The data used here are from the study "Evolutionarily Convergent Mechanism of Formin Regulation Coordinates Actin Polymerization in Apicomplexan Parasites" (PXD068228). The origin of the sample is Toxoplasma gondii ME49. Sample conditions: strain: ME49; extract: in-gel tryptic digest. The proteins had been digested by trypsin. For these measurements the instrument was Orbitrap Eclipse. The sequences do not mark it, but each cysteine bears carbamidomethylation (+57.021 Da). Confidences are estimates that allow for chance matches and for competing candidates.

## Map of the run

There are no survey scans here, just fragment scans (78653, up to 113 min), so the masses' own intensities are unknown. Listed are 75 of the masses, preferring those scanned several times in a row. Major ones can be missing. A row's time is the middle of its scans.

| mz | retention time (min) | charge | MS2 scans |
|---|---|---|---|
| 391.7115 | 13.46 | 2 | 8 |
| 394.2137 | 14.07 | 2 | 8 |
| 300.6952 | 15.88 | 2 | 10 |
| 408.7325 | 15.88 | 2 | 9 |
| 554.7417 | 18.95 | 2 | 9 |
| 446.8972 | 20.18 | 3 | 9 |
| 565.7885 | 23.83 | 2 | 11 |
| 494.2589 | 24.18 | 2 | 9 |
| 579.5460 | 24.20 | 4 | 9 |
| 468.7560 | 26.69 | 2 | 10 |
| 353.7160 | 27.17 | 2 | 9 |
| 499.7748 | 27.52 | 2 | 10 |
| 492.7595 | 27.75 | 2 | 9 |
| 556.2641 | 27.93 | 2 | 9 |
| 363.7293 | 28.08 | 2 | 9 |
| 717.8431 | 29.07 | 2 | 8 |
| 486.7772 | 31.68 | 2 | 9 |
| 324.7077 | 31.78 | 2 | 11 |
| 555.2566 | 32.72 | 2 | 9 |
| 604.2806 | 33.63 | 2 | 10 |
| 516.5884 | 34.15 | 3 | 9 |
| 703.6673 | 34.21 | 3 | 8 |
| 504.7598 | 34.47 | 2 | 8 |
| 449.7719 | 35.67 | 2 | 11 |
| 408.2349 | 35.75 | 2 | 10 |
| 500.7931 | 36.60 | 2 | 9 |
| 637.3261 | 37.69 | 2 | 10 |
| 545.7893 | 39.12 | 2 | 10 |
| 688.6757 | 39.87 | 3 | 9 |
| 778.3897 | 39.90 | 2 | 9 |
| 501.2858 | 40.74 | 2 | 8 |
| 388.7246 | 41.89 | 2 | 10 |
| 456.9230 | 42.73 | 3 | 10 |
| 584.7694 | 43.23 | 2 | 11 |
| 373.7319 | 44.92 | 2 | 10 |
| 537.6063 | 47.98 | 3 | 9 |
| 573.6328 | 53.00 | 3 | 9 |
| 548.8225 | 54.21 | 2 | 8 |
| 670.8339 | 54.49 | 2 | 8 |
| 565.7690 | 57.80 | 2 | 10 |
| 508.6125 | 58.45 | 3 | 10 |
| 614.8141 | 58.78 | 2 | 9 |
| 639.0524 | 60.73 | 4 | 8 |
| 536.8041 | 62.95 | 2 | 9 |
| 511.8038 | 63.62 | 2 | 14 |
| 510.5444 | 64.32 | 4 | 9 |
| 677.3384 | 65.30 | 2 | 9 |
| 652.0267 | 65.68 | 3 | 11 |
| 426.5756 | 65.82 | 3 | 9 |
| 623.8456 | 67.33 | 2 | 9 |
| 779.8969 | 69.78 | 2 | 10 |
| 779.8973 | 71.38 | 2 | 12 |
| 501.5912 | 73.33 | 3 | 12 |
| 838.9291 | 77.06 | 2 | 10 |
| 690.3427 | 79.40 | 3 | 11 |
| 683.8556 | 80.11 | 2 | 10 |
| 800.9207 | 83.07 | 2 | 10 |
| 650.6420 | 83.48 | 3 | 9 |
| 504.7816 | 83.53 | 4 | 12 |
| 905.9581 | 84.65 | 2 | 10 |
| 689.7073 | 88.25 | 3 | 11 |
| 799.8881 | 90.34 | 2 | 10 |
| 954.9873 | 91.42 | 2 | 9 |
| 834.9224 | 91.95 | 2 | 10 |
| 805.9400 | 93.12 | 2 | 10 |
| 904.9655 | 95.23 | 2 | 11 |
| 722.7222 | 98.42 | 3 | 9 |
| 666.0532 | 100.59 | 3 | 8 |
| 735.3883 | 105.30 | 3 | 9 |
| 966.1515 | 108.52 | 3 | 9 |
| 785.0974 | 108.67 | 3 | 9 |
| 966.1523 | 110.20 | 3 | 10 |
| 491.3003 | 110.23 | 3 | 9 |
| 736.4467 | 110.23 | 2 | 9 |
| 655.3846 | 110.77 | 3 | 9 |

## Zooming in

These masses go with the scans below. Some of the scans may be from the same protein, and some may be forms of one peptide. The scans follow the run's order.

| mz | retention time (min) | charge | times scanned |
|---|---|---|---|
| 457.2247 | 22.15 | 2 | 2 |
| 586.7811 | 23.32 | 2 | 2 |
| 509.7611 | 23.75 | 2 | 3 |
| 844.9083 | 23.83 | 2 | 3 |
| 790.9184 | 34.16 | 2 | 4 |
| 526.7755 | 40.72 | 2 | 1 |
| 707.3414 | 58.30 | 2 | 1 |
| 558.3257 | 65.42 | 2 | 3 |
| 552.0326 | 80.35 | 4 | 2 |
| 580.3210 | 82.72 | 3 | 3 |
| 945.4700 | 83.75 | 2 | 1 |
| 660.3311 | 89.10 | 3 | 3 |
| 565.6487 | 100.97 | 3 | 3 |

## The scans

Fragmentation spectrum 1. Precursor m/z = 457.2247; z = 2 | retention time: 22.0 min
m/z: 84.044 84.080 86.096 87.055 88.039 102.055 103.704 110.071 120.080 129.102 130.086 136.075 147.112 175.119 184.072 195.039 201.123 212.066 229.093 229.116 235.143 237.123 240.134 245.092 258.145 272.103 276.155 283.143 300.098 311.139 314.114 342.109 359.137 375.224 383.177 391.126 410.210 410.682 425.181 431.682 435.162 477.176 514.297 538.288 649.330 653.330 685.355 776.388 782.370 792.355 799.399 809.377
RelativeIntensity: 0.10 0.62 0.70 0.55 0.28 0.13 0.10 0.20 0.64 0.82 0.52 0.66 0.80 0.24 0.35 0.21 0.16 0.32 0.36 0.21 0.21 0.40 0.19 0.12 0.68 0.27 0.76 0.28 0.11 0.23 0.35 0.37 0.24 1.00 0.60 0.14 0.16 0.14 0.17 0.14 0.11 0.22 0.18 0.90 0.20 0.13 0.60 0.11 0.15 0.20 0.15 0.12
Peak identities:
147.11 y1
276.16 y2
375.22 y3
538.29 y4
685.36 y5
799.40 y6
229.09 b2
129.10 y1-H2O
130.09 y1-NH3
258.15 y2-H2O
782.37 y6-NH3
212.07 b2-NH3
359.14 b3-NH3
87.06 a1
201.12 VE-CO internal
229.12 VE internal
283.14 FY-CO internal
311.14 FY internal
410.21 FYV internal
425.18 NFY internal
84.04 imm E-H2O
84.08 imm K-NH3
102.06 imm E
120.08 imm F
136.08 imm Y
Peptide candidates:
1. NNFYVEK [99%]

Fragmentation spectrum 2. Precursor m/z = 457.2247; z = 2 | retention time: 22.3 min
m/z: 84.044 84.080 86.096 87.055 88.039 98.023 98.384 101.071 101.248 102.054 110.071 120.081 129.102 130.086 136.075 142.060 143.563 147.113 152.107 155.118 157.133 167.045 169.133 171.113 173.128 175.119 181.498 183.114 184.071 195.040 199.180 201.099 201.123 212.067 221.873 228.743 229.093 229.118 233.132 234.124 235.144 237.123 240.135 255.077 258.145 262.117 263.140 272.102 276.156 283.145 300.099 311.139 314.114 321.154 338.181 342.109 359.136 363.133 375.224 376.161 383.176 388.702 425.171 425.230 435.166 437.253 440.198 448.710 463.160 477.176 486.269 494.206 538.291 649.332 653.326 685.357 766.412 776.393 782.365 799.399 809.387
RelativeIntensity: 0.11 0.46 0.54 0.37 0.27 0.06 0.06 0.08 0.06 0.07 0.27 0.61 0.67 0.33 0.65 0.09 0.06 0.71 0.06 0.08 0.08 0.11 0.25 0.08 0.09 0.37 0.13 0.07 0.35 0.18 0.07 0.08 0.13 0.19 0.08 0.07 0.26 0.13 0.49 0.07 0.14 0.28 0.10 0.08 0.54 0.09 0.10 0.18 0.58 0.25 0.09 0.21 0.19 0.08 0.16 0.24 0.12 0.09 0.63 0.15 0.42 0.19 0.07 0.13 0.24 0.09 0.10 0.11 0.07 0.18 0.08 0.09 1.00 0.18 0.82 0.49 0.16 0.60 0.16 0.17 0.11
Same precursor as scan 1 and at about the same time. Shared peaks include scan 1's b2, y1, y2, y3, y4, y5 and y6.
Peak identities:
147.11 y1
276.16 y2
375.22 y3
538.29 y4
685.36 y5
799.40 y6
229.09 b2
376.16 b3
129.10 y1-H2O
130.09 y1-NH3
258.15 y2-H2O
782.37 y6-NH3
212.07 b2-NH3
359.14 b3-NH3
87.06 a1
201.10 a2
448.71 precursor-NH3^2+
84.04 imm E-H2O
84.08 imm K-NH3
102.05 imm E
120.08 imm F
136.08 imm Y
Peptide candidates:
1. NNFYVEK [99%]

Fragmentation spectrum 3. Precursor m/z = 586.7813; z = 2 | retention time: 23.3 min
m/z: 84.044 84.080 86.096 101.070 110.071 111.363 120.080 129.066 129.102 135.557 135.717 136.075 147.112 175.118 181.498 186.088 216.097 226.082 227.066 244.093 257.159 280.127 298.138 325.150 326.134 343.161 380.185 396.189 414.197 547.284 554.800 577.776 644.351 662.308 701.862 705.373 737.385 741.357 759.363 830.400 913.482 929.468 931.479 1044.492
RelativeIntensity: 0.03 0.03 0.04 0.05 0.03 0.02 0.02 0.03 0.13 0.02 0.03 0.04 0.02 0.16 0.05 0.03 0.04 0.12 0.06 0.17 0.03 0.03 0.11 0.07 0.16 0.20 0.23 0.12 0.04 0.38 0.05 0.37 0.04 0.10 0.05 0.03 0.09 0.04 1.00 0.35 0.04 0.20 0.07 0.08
Peak identities:
175.12 y1
547.28 y5
662.31 y6
759.36 y7
380.19 y7^2+
830.40 y8
929.47 y9
1044.49 y10
244.09 b2
343.16 b3
414.20 b4
741.36 y7-H2O
226.08 b2-H2O
227.07 b2-NH3
325.15 b3-H2O
326.13 b3-NH3
396.19 b4-H2O
101.07 a1
216.10 a2
577.78 precursor-H2O^2+
84.04 imm Q-NH3
86.10 imm L/I
Peptide candidates:
1. QDVAPDGSIDR [99%]

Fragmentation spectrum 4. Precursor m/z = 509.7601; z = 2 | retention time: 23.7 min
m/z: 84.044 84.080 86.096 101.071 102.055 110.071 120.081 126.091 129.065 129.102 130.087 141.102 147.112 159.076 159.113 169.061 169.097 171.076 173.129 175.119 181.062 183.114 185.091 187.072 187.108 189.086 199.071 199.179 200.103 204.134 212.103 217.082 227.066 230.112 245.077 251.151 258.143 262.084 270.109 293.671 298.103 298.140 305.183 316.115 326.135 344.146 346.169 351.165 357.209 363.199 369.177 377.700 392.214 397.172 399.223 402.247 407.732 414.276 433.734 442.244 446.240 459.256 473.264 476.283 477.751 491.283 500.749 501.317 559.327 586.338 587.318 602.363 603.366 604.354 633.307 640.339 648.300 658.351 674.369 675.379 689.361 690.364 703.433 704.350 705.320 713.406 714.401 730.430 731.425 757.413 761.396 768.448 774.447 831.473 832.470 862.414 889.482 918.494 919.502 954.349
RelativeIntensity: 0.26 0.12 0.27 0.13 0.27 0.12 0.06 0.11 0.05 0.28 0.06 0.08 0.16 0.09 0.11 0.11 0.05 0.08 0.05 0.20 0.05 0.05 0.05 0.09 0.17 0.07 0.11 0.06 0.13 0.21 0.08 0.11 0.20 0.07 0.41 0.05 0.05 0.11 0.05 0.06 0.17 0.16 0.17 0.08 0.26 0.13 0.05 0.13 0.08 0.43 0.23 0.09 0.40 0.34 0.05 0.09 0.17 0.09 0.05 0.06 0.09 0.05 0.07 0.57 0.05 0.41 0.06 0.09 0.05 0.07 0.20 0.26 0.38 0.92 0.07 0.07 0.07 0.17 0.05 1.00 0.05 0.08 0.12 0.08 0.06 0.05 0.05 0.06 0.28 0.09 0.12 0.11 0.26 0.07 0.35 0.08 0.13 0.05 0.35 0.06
Peak identities:
175.12 y1
363.20 y3
476.28 y4
675.38 y6
774.45 y7
889.48 y8
245.08 b2
344.15 b3
346.17 y3-NH3
459.26 y4-NH3
587.32 y5-NH3
293.67 y5-H2O^2+
658.35 y6-NH3
757.41 y7-NH3
227.07 b2-H2O
326.14 b3-H2O
397.17 b4-H2O
102.06 a1
217.08 a2
84.04 imm E-H2O
86.10 imm L/I
101.07 imm Q
Peptide candidates:
1. EDVAQLSTR [99%]
Apparently also in the isolation window: EGEVLVSTGK (2+, m/z 509.77): y1 147.11, b2 187.07, y2 204.13, y3 305.18, b3 316.12, y4 392.21, y5 491.28, y7 703.43

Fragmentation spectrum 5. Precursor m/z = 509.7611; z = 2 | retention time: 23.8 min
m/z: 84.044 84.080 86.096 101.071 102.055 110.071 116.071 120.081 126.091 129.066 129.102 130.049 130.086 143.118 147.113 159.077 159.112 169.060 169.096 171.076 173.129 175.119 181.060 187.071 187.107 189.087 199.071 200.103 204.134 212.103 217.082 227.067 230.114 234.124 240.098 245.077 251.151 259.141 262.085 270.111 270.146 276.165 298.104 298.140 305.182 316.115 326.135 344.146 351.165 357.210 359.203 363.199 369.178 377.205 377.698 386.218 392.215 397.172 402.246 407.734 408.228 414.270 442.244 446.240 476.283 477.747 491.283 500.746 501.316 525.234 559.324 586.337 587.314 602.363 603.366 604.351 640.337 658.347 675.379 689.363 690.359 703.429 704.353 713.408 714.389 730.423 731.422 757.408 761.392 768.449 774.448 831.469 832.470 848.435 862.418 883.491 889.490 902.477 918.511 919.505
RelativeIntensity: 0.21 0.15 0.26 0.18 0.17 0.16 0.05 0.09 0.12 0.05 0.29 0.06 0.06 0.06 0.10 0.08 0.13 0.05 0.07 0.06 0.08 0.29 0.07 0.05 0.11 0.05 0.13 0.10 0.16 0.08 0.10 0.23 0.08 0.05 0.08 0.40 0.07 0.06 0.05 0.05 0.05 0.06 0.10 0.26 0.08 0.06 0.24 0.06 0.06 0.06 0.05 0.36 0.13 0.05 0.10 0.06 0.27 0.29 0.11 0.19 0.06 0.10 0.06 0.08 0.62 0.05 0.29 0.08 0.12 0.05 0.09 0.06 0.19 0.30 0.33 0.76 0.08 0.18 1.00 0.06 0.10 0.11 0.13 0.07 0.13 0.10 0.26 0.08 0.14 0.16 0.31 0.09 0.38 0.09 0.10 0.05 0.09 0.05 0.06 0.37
The same precursor as scan 4 and at about the same time. The peaks in common include that scan's b2, b3, y1, y3, y4, y6 and y7.
Peak identities:
175.12 y1
276.17 y2
363.20 y3
476.28 y4
675.38 y6
774.45 y7
245.08 b2
344.15 b3
259.14 y2-NH3
586.34 y5-H2O
587.31 y5-NH3
658.35 y6-NH3
227.07 b2-H2O
326.14 b3-H2O
397.17 b4-H2O
525.23 b5-H2O
102.06 a1
217.08 a2
84.04 imm E-H2O
86.10 imm L/I
101.07 imm Q
Peptide candidates:
1. EDVAQLSTR [99%]
Apparently also in the isolation window: EGEVLVSTGK (2+, m/z 509.77): y1 147.11, b2 187.07, y2 204.13, y3 305.18, b3 316.12, y4 392.22, y5 491.28

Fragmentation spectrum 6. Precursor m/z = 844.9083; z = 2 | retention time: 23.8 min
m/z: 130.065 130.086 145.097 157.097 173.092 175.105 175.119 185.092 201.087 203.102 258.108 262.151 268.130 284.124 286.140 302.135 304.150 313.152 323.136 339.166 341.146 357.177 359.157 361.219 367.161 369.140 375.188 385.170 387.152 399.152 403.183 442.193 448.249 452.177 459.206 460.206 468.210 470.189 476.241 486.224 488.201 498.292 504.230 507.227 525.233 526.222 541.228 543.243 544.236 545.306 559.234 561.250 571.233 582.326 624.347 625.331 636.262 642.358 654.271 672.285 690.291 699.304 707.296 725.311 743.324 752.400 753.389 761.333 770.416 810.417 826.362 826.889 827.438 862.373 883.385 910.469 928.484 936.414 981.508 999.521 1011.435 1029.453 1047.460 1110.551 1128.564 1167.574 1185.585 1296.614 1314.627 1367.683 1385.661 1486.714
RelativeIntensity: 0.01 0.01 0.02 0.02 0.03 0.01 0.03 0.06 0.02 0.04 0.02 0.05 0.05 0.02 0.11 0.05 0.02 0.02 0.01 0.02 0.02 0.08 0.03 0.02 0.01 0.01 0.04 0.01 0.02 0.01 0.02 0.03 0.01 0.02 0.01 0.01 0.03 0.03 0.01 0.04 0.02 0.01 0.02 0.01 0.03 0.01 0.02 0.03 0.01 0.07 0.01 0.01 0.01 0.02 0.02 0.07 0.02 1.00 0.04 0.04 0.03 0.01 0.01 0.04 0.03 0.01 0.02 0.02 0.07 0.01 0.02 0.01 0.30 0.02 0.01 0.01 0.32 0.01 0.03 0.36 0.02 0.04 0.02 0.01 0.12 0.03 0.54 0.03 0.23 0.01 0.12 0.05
Peak identities:
175.12 y1
262.15 y2
361.22 y3
448.25 y4
545.31 y5
642.36 y6
770.42 y7
827.44 y8
928.48 y9
999.52 y10
1128.56 y11
1185.59 y12
1314.63 y13
1385.66 y14
1486.71 y15
203.10 b2
304.15 b3
375.19 b4
504.23 b5
561.25 b6
690.29 b7
761.33 b8
862.37 b9
1047.46 b11
624.35 y6-H2O
625.33 y6-NH3
752.40 y7-H2O
753.39 y7-NH3
810.42 y8-NH3
910.47 y9-H2O
981.51 y10-H2O
1110.55 y11-H2O
1167.57 y12-H2O
1296.61 y13-H2O
185.09 b2-H2O
286.14 b3-H2O
357.18 b4-H2O
486.22 b5-H2O
543.24 b6-H2O
672.29 b7-H2O
743.32 b8-H2O
1029.45 b11-H2O
175.11 a2
145.10 TA-CO internal
173.09 TA internal
201.09 AE internal
258.11 AEG internal
284.12 TAE-H2O internal
302.14 TAE internal
359.16 TAEG internal
387.15 AEGE internal
403.18 TTAE internal
Peptide candidates:
1. TTTAEGEATGQPPSVSR [99%]

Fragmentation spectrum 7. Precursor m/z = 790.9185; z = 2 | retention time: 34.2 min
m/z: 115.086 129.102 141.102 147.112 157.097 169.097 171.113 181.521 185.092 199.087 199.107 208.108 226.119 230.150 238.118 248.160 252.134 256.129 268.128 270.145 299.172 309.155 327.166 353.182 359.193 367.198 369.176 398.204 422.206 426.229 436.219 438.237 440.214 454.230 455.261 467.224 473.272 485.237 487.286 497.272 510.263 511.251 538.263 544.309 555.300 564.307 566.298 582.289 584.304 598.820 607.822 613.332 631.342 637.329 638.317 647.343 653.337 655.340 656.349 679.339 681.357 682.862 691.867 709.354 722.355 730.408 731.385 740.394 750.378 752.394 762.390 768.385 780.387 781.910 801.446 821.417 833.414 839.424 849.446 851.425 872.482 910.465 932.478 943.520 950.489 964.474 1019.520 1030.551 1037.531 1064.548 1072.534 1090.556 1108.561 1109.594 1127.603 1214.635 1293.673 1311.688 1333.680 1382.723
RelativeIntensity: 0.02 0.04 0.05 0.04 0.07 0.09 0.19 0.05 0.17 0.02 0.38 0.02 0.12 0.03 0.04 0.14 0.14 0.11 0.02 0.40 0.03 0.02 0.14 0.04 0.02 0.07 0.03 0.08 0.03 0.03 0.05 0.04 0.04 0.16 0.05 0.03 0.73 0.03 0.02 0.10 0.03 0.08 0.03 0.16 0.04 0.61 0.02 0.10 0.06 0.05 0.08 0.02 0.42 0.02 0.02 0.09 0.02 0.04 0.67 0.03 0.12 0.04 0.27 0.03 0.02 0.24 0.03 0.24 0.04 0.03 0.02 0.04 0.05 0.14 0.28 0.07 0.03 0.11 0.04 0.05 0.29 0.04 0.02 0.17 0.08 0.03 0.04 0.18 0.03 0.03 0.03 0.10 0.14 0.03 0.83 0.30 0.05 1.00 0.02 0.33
Peak identities:
147.11 y1
248.16 y2
473.27 y4
544.31 y5
631.34 y6
730.41 y7
801.45 y8
872.48 y9
943.52 y10
1030.55 y11
1127.60 y12
564.31 y12^2+
1214.64 y13
607.82 y13^2+
1311.69 y14
656.35 y14^2+
1382.72 y15
691.87 y15^2+
740.39 y16^2+
199.11 b2
270.15 b3
367.20 b4
454.23 b5
638.32 b7
709.35 b8
780.39 b9
851.43 b10
950.49 b11
1037.53 b12
1108.56 b13
1333.68 b15
129.10 y1-H2O
230.15 y2-H2O
359.19 y3-NH3
455.26 y4-H2O
613.33 y6-H2O
1109.59 y12-H2O
555.30 y12-H2O^2+
598.82 y13-H2O^2+
1293.67 y14-H2O
647.34 y14-H2O^2+
682.86 y15-H2O^2+
731.39 y16-H2O^2+
252.13 b3-H2O
436.22 b5-H2O
833.41 b10-H2O
932.48 b11-H2O
1019.52 b12-H2O
1090.56 b13-H2O
171.11 a2
681.36 a8
752.39 a9
781.91 precursor-H2O^2+
141.10 PA-CO internal
157.10 PS-CO internal
169.10 PA internal
185.09 PS internal
226.12 PQ internal
238.12 APS-H2O internal
256.13 APS internal
309.16 PQT-H2O internal
327.17 PQT internal
353.18 PAPS internal
369.18 PSPS internal
398.20 APQT internal
440.21 PSPSA internal
497.27 PSAAAV internal
511.25 PSPSAA internal
Peptide candidates:
1. TPAPSPSAAAVSAPQTK [99%]

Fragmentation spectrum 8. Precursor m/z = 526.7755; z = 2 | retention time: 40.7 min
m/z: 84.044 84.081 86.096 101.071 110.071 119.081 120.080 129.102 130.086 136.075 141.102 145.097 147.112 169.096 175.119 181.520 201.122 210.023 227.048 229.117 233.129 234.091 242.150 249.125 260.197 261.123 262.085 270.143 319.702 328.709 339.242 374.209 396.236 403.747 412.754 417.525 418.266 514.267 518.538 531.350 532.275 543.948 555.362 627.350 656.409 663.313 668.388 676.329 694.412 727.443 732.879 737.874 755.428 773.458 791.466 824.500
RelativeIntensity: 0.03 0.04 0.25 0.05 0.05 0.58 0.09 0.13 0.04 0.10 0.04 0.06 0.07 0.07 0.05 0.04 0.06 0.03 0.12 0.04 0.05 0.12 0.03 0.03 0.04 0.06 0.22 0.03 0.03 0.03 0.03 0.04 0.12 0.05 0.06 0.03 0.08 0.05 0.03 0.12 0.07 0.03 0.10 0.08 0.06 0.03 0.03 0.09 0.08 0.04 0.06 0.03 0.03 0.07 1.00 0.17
Peak identities:
147.11 y1
260.20 y2
418.27 y4
531.35 y5
694.41 y6
791.47 y7
396.24 y7^2+
262.09 b2
129.10 y1-H2O
130.09 y1-NH3
201.12 y4-NH3^2+
773.46 y7-H2O
234.09 a2
233.13 PY-CO internal
261.12 PY internal
374.21 PYL internal
532.28 PYLGT internal
84.08 imm K-NH3
86.10 imm L/I
136.08 imm Y
Peptide candidates:
1. TCPYLGTIK [99%]

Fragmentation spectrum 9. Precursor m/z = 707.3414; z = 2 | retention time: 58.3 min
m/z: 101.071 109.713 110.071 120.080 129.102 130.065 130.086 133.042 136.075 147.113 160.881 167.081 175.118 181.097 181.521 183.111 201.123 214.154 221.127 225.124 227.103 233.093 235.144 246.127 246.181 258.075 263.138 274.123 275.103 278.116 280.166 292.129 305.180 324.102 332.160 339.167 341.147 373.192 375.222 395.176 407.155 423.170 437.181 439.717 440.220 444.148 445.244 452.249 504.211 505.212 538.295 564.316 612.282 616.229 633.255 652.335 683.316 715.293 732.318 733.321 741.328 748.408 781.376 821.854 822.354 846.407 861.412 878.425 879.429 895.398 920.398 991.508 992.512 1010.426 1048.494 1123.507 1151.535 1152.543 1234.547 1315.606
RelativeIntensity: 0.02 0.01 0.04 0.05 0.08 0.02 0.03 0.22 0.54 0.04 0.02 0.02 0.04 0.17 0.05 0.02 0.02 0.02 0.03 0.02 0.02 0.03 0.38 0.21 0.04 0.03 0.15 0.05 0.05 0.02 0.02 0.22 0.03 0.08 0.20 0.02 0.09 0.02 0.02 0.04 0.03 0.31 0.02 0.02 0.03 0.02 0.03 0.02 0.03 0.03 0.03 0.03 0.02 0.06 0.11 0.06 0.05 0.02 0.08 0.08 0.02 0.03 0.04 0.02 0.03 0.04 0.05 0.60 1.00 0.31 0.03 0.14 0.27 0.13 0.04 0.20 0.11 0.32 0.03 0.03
Peak identities:
147.11 y1
246.18 y2
375.22 y3
538.30 y4
652.34 y5
781.38 y6
878.43 y7
439.72 y7^2+
991.51 y8
1151.54 y9
263.14 b2
423.17 b3
129.10 y1-H2O
130.09 y1-NH3
861.41 y7-NH3
235.14 a2
395.18 a3
341.15 PEN internal
407.16 ENY internal
504.21 PENY internal
633.26 PENYE internal
732.32 PENYEV internal
133.04 imm C(cam)
136.08 imm Y
Peptide candidates:
1. VYCLPENYEVK [99%]

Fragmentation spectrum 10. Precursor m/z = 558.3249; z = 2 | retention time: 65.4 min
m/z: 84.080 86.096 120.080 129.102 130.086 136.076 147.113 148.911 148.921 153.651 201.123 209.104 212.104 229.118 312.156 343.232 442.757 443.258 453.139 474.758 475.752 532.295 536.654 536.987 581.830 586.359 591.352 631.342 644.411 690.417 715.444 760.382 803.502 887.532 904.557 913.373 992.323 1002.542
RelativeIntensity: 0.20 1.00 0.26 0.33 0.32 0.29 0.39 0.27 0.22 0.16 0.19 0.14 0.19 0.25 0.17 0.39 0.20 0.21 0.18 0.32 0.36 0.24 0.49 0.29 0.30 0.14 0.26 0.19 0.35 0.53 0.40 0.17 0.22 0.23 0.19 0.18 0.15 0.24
Peak identities:
147.11 y1
343.23 y3
591.35 y5
690.42 y6
803.50 y7
904.56 y8
212.10 b2
129.10 y1-H2O
130.09 y1-NH3
887.53 y8-NH3
84.08 imm K-NH3
86.10 imm L/I
120.08 imm F
Peptide candidates:
1. NPTIVTFPVK [99%]

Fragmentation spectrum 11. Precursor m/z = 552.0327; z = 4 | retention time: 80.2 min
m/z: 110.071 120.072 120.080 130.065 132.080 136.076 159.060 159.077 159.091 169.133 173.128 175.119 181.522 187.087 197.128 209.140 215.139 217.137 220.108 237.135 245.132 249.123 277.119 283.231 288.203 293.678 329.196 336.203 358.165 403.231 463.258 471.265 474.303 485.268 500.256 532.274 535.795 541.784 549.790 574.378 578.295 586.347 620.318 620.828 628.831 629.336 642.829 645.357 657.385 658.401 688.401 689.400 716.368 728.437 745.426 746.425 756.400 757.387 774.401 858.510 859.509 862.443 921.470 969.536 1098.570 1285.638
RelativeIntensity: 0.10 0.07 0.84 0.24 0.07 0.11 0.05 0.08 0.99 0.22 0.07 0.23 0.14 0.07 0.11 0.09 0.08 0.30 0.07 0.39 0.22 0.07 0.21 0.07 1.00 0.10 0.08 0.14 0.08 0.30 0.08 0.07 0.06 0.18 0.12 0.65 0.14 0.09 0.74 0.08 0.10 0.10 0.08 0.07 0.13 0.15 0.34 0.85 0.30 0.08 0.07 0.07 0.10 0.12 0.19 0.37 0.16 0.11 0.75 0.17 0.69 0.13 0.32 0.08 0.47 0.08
Peak identities:
175.12 y1
288.20 y2
403.23 y3
532.27 y4
645.36 y5
774.40 y6
921.47 y7
237.14 b2
336.20 b3
586.35 b5
293.68 b5^2+
657.39 b6
329.20 b6^2+
969.54 b9
485.27 b9^2+
1098.57 b10
549.79 b10^2+
642.83 b11^2+
716.37 b12^2+
209.14 a2
249.12 FE-CO internal
277.12 FE internal
110.07 imm H
120.08 imm F
159.09 imm W
Peptide candidates:
1. VHVLHAPTNEWFEIEDLR [99%]

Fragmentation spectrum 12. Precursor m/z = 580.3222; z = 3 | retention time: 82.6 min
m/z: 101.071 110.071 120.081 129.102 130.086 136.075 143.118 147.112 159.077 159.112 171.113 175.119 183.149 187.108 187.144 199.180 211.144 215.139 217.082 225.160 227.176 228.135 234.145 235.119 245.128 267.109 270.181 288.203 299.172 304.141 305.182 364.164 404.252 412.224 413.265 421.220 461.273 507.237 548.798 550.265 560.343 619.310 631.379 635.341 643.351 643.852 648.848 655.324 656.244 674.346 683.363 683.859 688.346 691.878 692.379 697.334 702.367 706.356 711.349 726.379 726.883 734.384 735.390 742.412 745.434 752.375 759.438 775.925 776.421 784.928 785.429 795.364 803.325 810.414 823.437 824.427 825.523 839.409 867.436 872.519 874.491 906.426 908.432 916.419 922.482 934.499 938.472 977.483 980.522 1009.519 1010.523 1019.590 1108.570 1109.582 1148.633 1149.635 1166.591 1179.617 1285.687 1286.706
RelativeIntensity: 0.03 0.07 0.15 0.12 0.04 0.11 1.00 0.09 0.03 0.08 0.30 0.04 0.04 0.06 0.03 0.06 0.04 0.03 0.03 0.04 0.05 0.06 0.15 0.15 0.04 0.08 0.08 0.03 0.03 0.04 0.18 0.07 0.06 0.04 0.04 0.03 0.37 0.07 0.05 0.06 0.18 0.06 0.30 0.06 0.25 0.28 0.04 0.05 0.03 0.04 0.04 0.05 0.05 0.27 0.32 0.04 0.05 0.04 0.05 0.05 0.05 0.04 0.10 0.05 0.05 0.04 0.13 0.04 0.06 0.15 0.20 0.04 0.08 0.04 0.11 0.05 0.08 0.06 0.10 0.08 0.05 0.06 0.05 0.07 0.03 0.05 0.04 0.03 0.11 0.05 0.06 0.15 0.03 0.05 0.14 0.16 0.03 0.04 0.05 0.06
Peak identities:
147.11 y1
234.15 y2
305.18 y3
404.25 y4
461.27 y5
560.34 y6
631.38 y7
759.44 y8
872.52 y9
1019.59 y10
1148.63 y11
1285.69 y12
643.35 y12^2+
691.88 y13^2+
735.39 y14^2+
784.93 y15^2+
171.11 b2
270.18 b3
867.44 b8
980.52 b9
1108.57 b10
1179.62 b11
129.10 y1-H2O
130.09 y1-NH3
742.41 y8-NH3
683.36 y13-NH3^2+
726.38 y14-H2O^2+
726.88 y14-NH3^2+
775.93 y15-H2O^2+
776.42 y15-NH3^2+
702.37 b7-H2O
143.12 a2
159.08 AS internal
159.11 VS-CO internal
187.11 VS internal
228.14 AVG internal
235.12 PH internal
267.11 HE internal
299.17 QAV internal
364.16 PHE internal
421.22 VSPH internal
752.38 PHEFLQ internal
101.07 imm Q
110.07 imm H
120.08 imm F
643.85 y12^2+ 13C
683.86 y13-NH3^2+ 13C
692.38 y13^2+ 13C
785.43 y15^2+ 13C
1149.64 y11 13C
Peptide candidates:
1. GIVSPHEFLQAVGVASK [99%]

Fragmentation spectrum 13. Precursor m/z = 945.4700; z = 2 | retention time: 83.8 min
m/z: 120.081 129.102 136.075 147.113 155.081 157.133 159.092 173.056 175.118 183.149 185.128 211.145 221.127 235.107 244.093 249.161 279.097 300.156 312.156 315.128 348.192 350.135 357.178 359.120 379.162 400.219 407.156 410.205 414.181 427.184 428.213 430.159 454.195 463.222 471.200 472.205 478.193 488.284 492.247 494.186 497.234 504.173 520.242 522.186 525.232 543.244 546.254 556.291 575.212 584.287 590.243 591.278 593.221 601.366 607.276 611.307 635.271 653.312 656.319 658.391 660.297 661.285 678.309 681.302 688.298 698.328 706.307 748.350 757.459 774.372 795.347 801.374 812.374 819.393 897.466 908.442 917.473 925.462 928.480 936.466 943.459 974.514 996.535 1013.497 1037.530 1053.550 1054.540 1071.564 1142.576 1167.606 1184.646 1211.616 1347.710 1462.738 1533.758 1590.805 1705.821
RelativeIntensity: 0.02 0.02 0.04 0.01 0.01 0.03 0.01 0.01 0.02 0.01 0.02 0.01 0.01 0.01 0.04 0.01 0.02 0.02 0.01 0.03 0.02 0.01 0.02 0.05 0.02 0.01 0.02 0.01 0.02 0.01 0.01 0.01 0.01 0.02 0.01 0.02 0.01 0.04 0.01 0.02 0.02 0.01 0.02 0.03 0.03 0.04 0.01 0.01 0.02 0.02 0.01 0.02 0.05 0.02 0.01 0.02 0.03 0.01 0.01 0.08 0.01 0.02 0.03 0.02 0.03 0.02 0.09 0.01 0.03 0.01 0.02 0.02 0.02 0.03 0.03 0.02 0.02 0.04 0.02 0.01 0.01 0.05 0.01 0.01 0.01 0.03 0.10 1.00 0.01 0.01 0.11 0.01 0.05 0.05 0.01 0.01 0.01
Peak identities:
147.11 y1
488.28 y4
601.37 y5
658.39 y6
757.46 y7
974.51 y9
1071.56 y10
1184.65 y11
1347.71 y12
1462.74 y13
1533.76 y14
1590.81 y15
1705.82 y16
185.13 b2
300.16 b3
357.18 b4
428.21 b5
543.24 b6
706.31 b7
819.39 b8
129.10 y1-H2O
1054.54 y10-NH3
1167.61 y11-NH3
410.21 b5-H2O
525.23 b6-H2O
688.30 b7-H2O
801.37 b8-H2O
157.13 a2
400.22 a5
678.31 a7
936.47 precursor-H2O^2+
155.08 PG internal
173.06 DG internal
183.15 IP-CO internal
211.15 IP internal
244.09 DGA internal
279.10 DY internal
350.14 ADY internal
359.12 DGAD internal
407.16 GADY internal
414.18 PGCV internal
463.22 ADYI internal
471.20 PGCVG internal
584.29 PGCVGL internal
136.08 imm Y
Peptide candidates:
1. ALDGADYIPGCVGLNNLK [90%]

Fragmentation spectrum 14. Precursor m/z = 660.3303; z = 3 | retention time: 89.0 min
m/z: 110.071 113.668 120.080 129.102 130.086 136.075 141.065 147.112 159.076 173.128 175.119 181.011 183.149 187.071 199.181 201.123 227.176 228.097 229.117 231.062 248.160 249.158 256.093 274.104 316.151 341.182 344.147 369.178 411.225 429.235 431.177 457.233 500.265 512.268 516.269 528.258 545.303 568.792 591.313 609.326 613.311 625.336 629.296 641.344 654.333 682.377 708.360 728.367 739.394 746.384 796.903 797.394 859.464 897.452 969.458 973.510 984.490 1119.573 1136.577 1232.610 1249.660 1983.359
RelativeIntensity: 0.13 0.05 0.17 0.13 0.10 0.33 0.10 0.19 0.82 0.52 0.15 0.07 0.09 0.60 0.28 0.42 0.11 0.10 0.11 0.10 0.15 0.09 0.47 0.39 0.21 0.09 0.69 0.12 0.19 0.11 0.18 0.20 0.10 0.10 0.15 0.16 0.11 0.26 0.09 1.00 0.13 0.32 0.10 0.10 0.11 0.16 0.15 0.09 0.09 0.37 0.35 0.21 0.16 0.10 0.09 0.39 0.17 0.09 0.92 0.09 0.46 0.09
Peak identities:
147.11 y1
248.16 y2
411.23 y3
512.27 y4
609.33 y5
746.38 y6
859.46 y7
973.51 y8
1136.58 y9
568.79 y9^2+
1249.66 y10
625.34 y10^2+
739.39 y12^2+
796.90 y13^2+
187.07 b2
274.10 b3
129.10 y1-H2O
130.09 y1-NH3
591.31 y5-H2O
728.37 y6-H2O
256.09 b3-H2O
369.18 b4-H2O
159.08 a2
654.33 precursor-H2O^3+
173.13 SL-CO internal
199.18 II-CO internal
201.12 SL internal
227.18 II internal
229.12 LD internal
231.06 DD internal
316.15 SLD internal
344.15 LDD internal
431.18 SLDD internal
457.23 LDDI internal
528.26 YNLH internal
110.07 imm H
136.08 imm Y
Peptide candidates:
1. DASLDDIIYNLHPTYTK [99%]

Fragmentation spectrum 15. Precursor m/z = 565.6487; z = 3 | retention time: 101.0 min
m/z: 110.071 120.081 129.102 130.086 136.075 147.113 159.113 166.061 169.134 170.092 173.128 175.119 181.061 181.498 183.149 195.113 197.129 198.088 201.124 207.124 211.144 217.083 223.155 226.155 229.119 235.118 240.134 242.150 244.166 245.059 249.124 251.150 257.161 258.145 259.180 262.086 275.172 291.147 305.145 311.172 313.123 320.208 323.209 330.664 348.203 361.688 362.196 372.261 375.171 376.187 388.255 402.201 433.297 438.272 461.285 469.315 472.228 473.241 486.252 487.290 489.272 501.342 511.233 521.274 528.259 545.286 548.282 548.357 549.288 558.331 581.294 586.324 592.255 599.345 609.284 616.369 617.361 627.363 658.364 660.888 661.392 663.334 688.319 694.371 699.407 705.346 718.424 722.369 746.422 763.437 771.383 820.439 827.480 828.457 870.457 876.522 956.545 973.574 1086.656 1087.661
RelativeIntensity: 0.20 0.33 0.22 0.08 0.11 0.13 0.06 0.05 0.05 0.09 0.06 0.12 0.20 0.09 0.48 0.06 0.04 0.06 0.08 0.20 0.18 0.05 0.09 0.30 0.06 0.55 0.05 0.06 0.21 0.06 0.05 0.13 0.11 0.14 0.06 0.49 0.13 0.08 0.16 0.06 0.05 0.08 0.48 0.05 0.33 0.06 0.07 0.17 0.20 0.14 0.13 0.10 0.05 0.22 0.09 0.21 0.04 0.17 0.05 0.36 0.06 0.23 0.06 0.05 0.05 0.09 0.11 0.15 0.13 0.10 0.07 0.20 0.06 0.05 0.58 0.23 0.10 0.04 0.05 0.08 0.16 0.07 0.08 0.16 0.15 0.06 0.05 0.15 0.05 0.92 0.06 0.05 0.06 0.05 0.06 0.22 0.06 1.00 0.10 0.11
Peak identities:
147.11 y1
275.17 y2
388.26 y3
501.34 y4
616.37 y5
763.44 y6
876.52 y7
973.57 y8
487.29 y8^2+
1086.66 y9
660.89 y11^2+
262.09 b2
375.17 b3
472.23 b4
609.28 b5
305.15 b5^2+
722.37 b6
361.69 b6^2+
129.10 y1-H2O
130.09 y1-NH3
257.16 y2-H2O
258.15 y2-NH3
599.35 y5-NH3
956.55 y8-NH3
198.09 b2-CH4SO
245.06 b2-NH3
311.17 b3-CH4SO
545.29 b5-CH4SO
592.26 b5-NH3
658.36 b6-CH4SO
705.35 b6-NH3
694.37 a6
183.15 IP-CO internal
201.12 DL-CO internal
207.12 PH-CO internal
211.14 IP internal
223.16 HI-CO internal
229.12 DL internal
235.12 PH internal
242.15 LQ internal
251.15 HI internal
348.20 IPH internal
376.19 IFD internal
461.29 IPHI internal
473.24 PIFD internal
489.27 IFDL internal
586.32 PIFDL internal
699.41 PIFDLL internal
110.07 imm H
120.08 imm F
1087.66 y9 13C
Peptide candidates:
1. NM[Oxidation]IPHIPIFDLLQK [99%]

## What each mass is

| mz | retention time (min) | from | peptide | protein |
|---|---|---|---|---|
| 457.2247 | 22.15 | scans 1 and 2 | NNFYVEK | Ubiquitin specific protease 39 isoform 2, putative (A0A125YRG5) |
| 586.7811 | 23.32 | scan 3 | QDVAPDGSIDR | Ubiquitin specific protease 39 isoform 2, putative (A0A125YRG5) |
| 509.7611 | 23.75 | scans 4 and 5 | EDVAQLSTR | Ubiquitin specific protease 39 isoform 2, putative (A0A125YRG5) |
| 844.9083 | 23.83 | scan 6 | TTTAEGEATGQPPSVSR | Ubiquitin specific protease 39 isoform 2, putative (A0A125YRG5) |
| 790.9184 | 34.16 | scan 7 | TPAPSPSAAAVSAPQTK | Ubiquitin specific protease 39 isoform 2, putative (A0A125YRG5) |
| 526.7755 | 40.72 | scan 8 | TCPYLGTIK | Ubiquitin specific protease 39 isoform 2, putative (A0A125YRG5) |
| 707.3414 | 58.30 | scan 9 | VYCLPENYEVK | Ubiquitin specific protease 39 isoform 2, putative (A0A125YRG5) |
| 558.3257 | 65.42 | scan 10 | NPTIVTFPVK | Ubiquitin specific protease 39 isoform 2, putative (A0A125YRG5) |
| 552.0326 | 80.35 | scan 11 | VHVLHAPTNEWFEIEDLR | Ubiquitin specific protease 39 isoform 2, putative (A0A125YRG5) |
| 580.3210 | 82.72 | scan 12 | GIVSPHEFLQAVGVASK | Ubiquitin specific protease 39 isoform 2, putative (A0A125YRG5) |
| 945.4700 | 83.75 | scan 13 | ALDGADYIPGCVGLNNLK | Ubiquitin specific protease 39 isoform 2, putative (A0A125YRG5) |
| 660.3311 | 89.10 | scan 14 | DASLDDIIYNLHPTYTK | Ubiquitin specific protease 39 isoform 2, putative (A0A125YRG5) |
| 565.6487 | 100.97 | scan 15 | NM[Oxidation]IPHIPIFDLLQK | Ubiquitin specific protease 39 isoform 2, putative (A0A125YRG5) |

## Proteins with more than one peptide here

- Scans 1, 2, 3, 4, 5, 6, 7, 8, 9, 10, 11, 12, 13, 14 and 15: 13 peptides of Ubiquitin specific protease 39 isoform 2, putative (TGME49_294360, A0A125YRG5). These scans cover residues 53-69, 74-82, 142-178, 184-201, 256-272, 320-336, 359-372, 408-424, 465-482 and 504-514 of its 571 residues.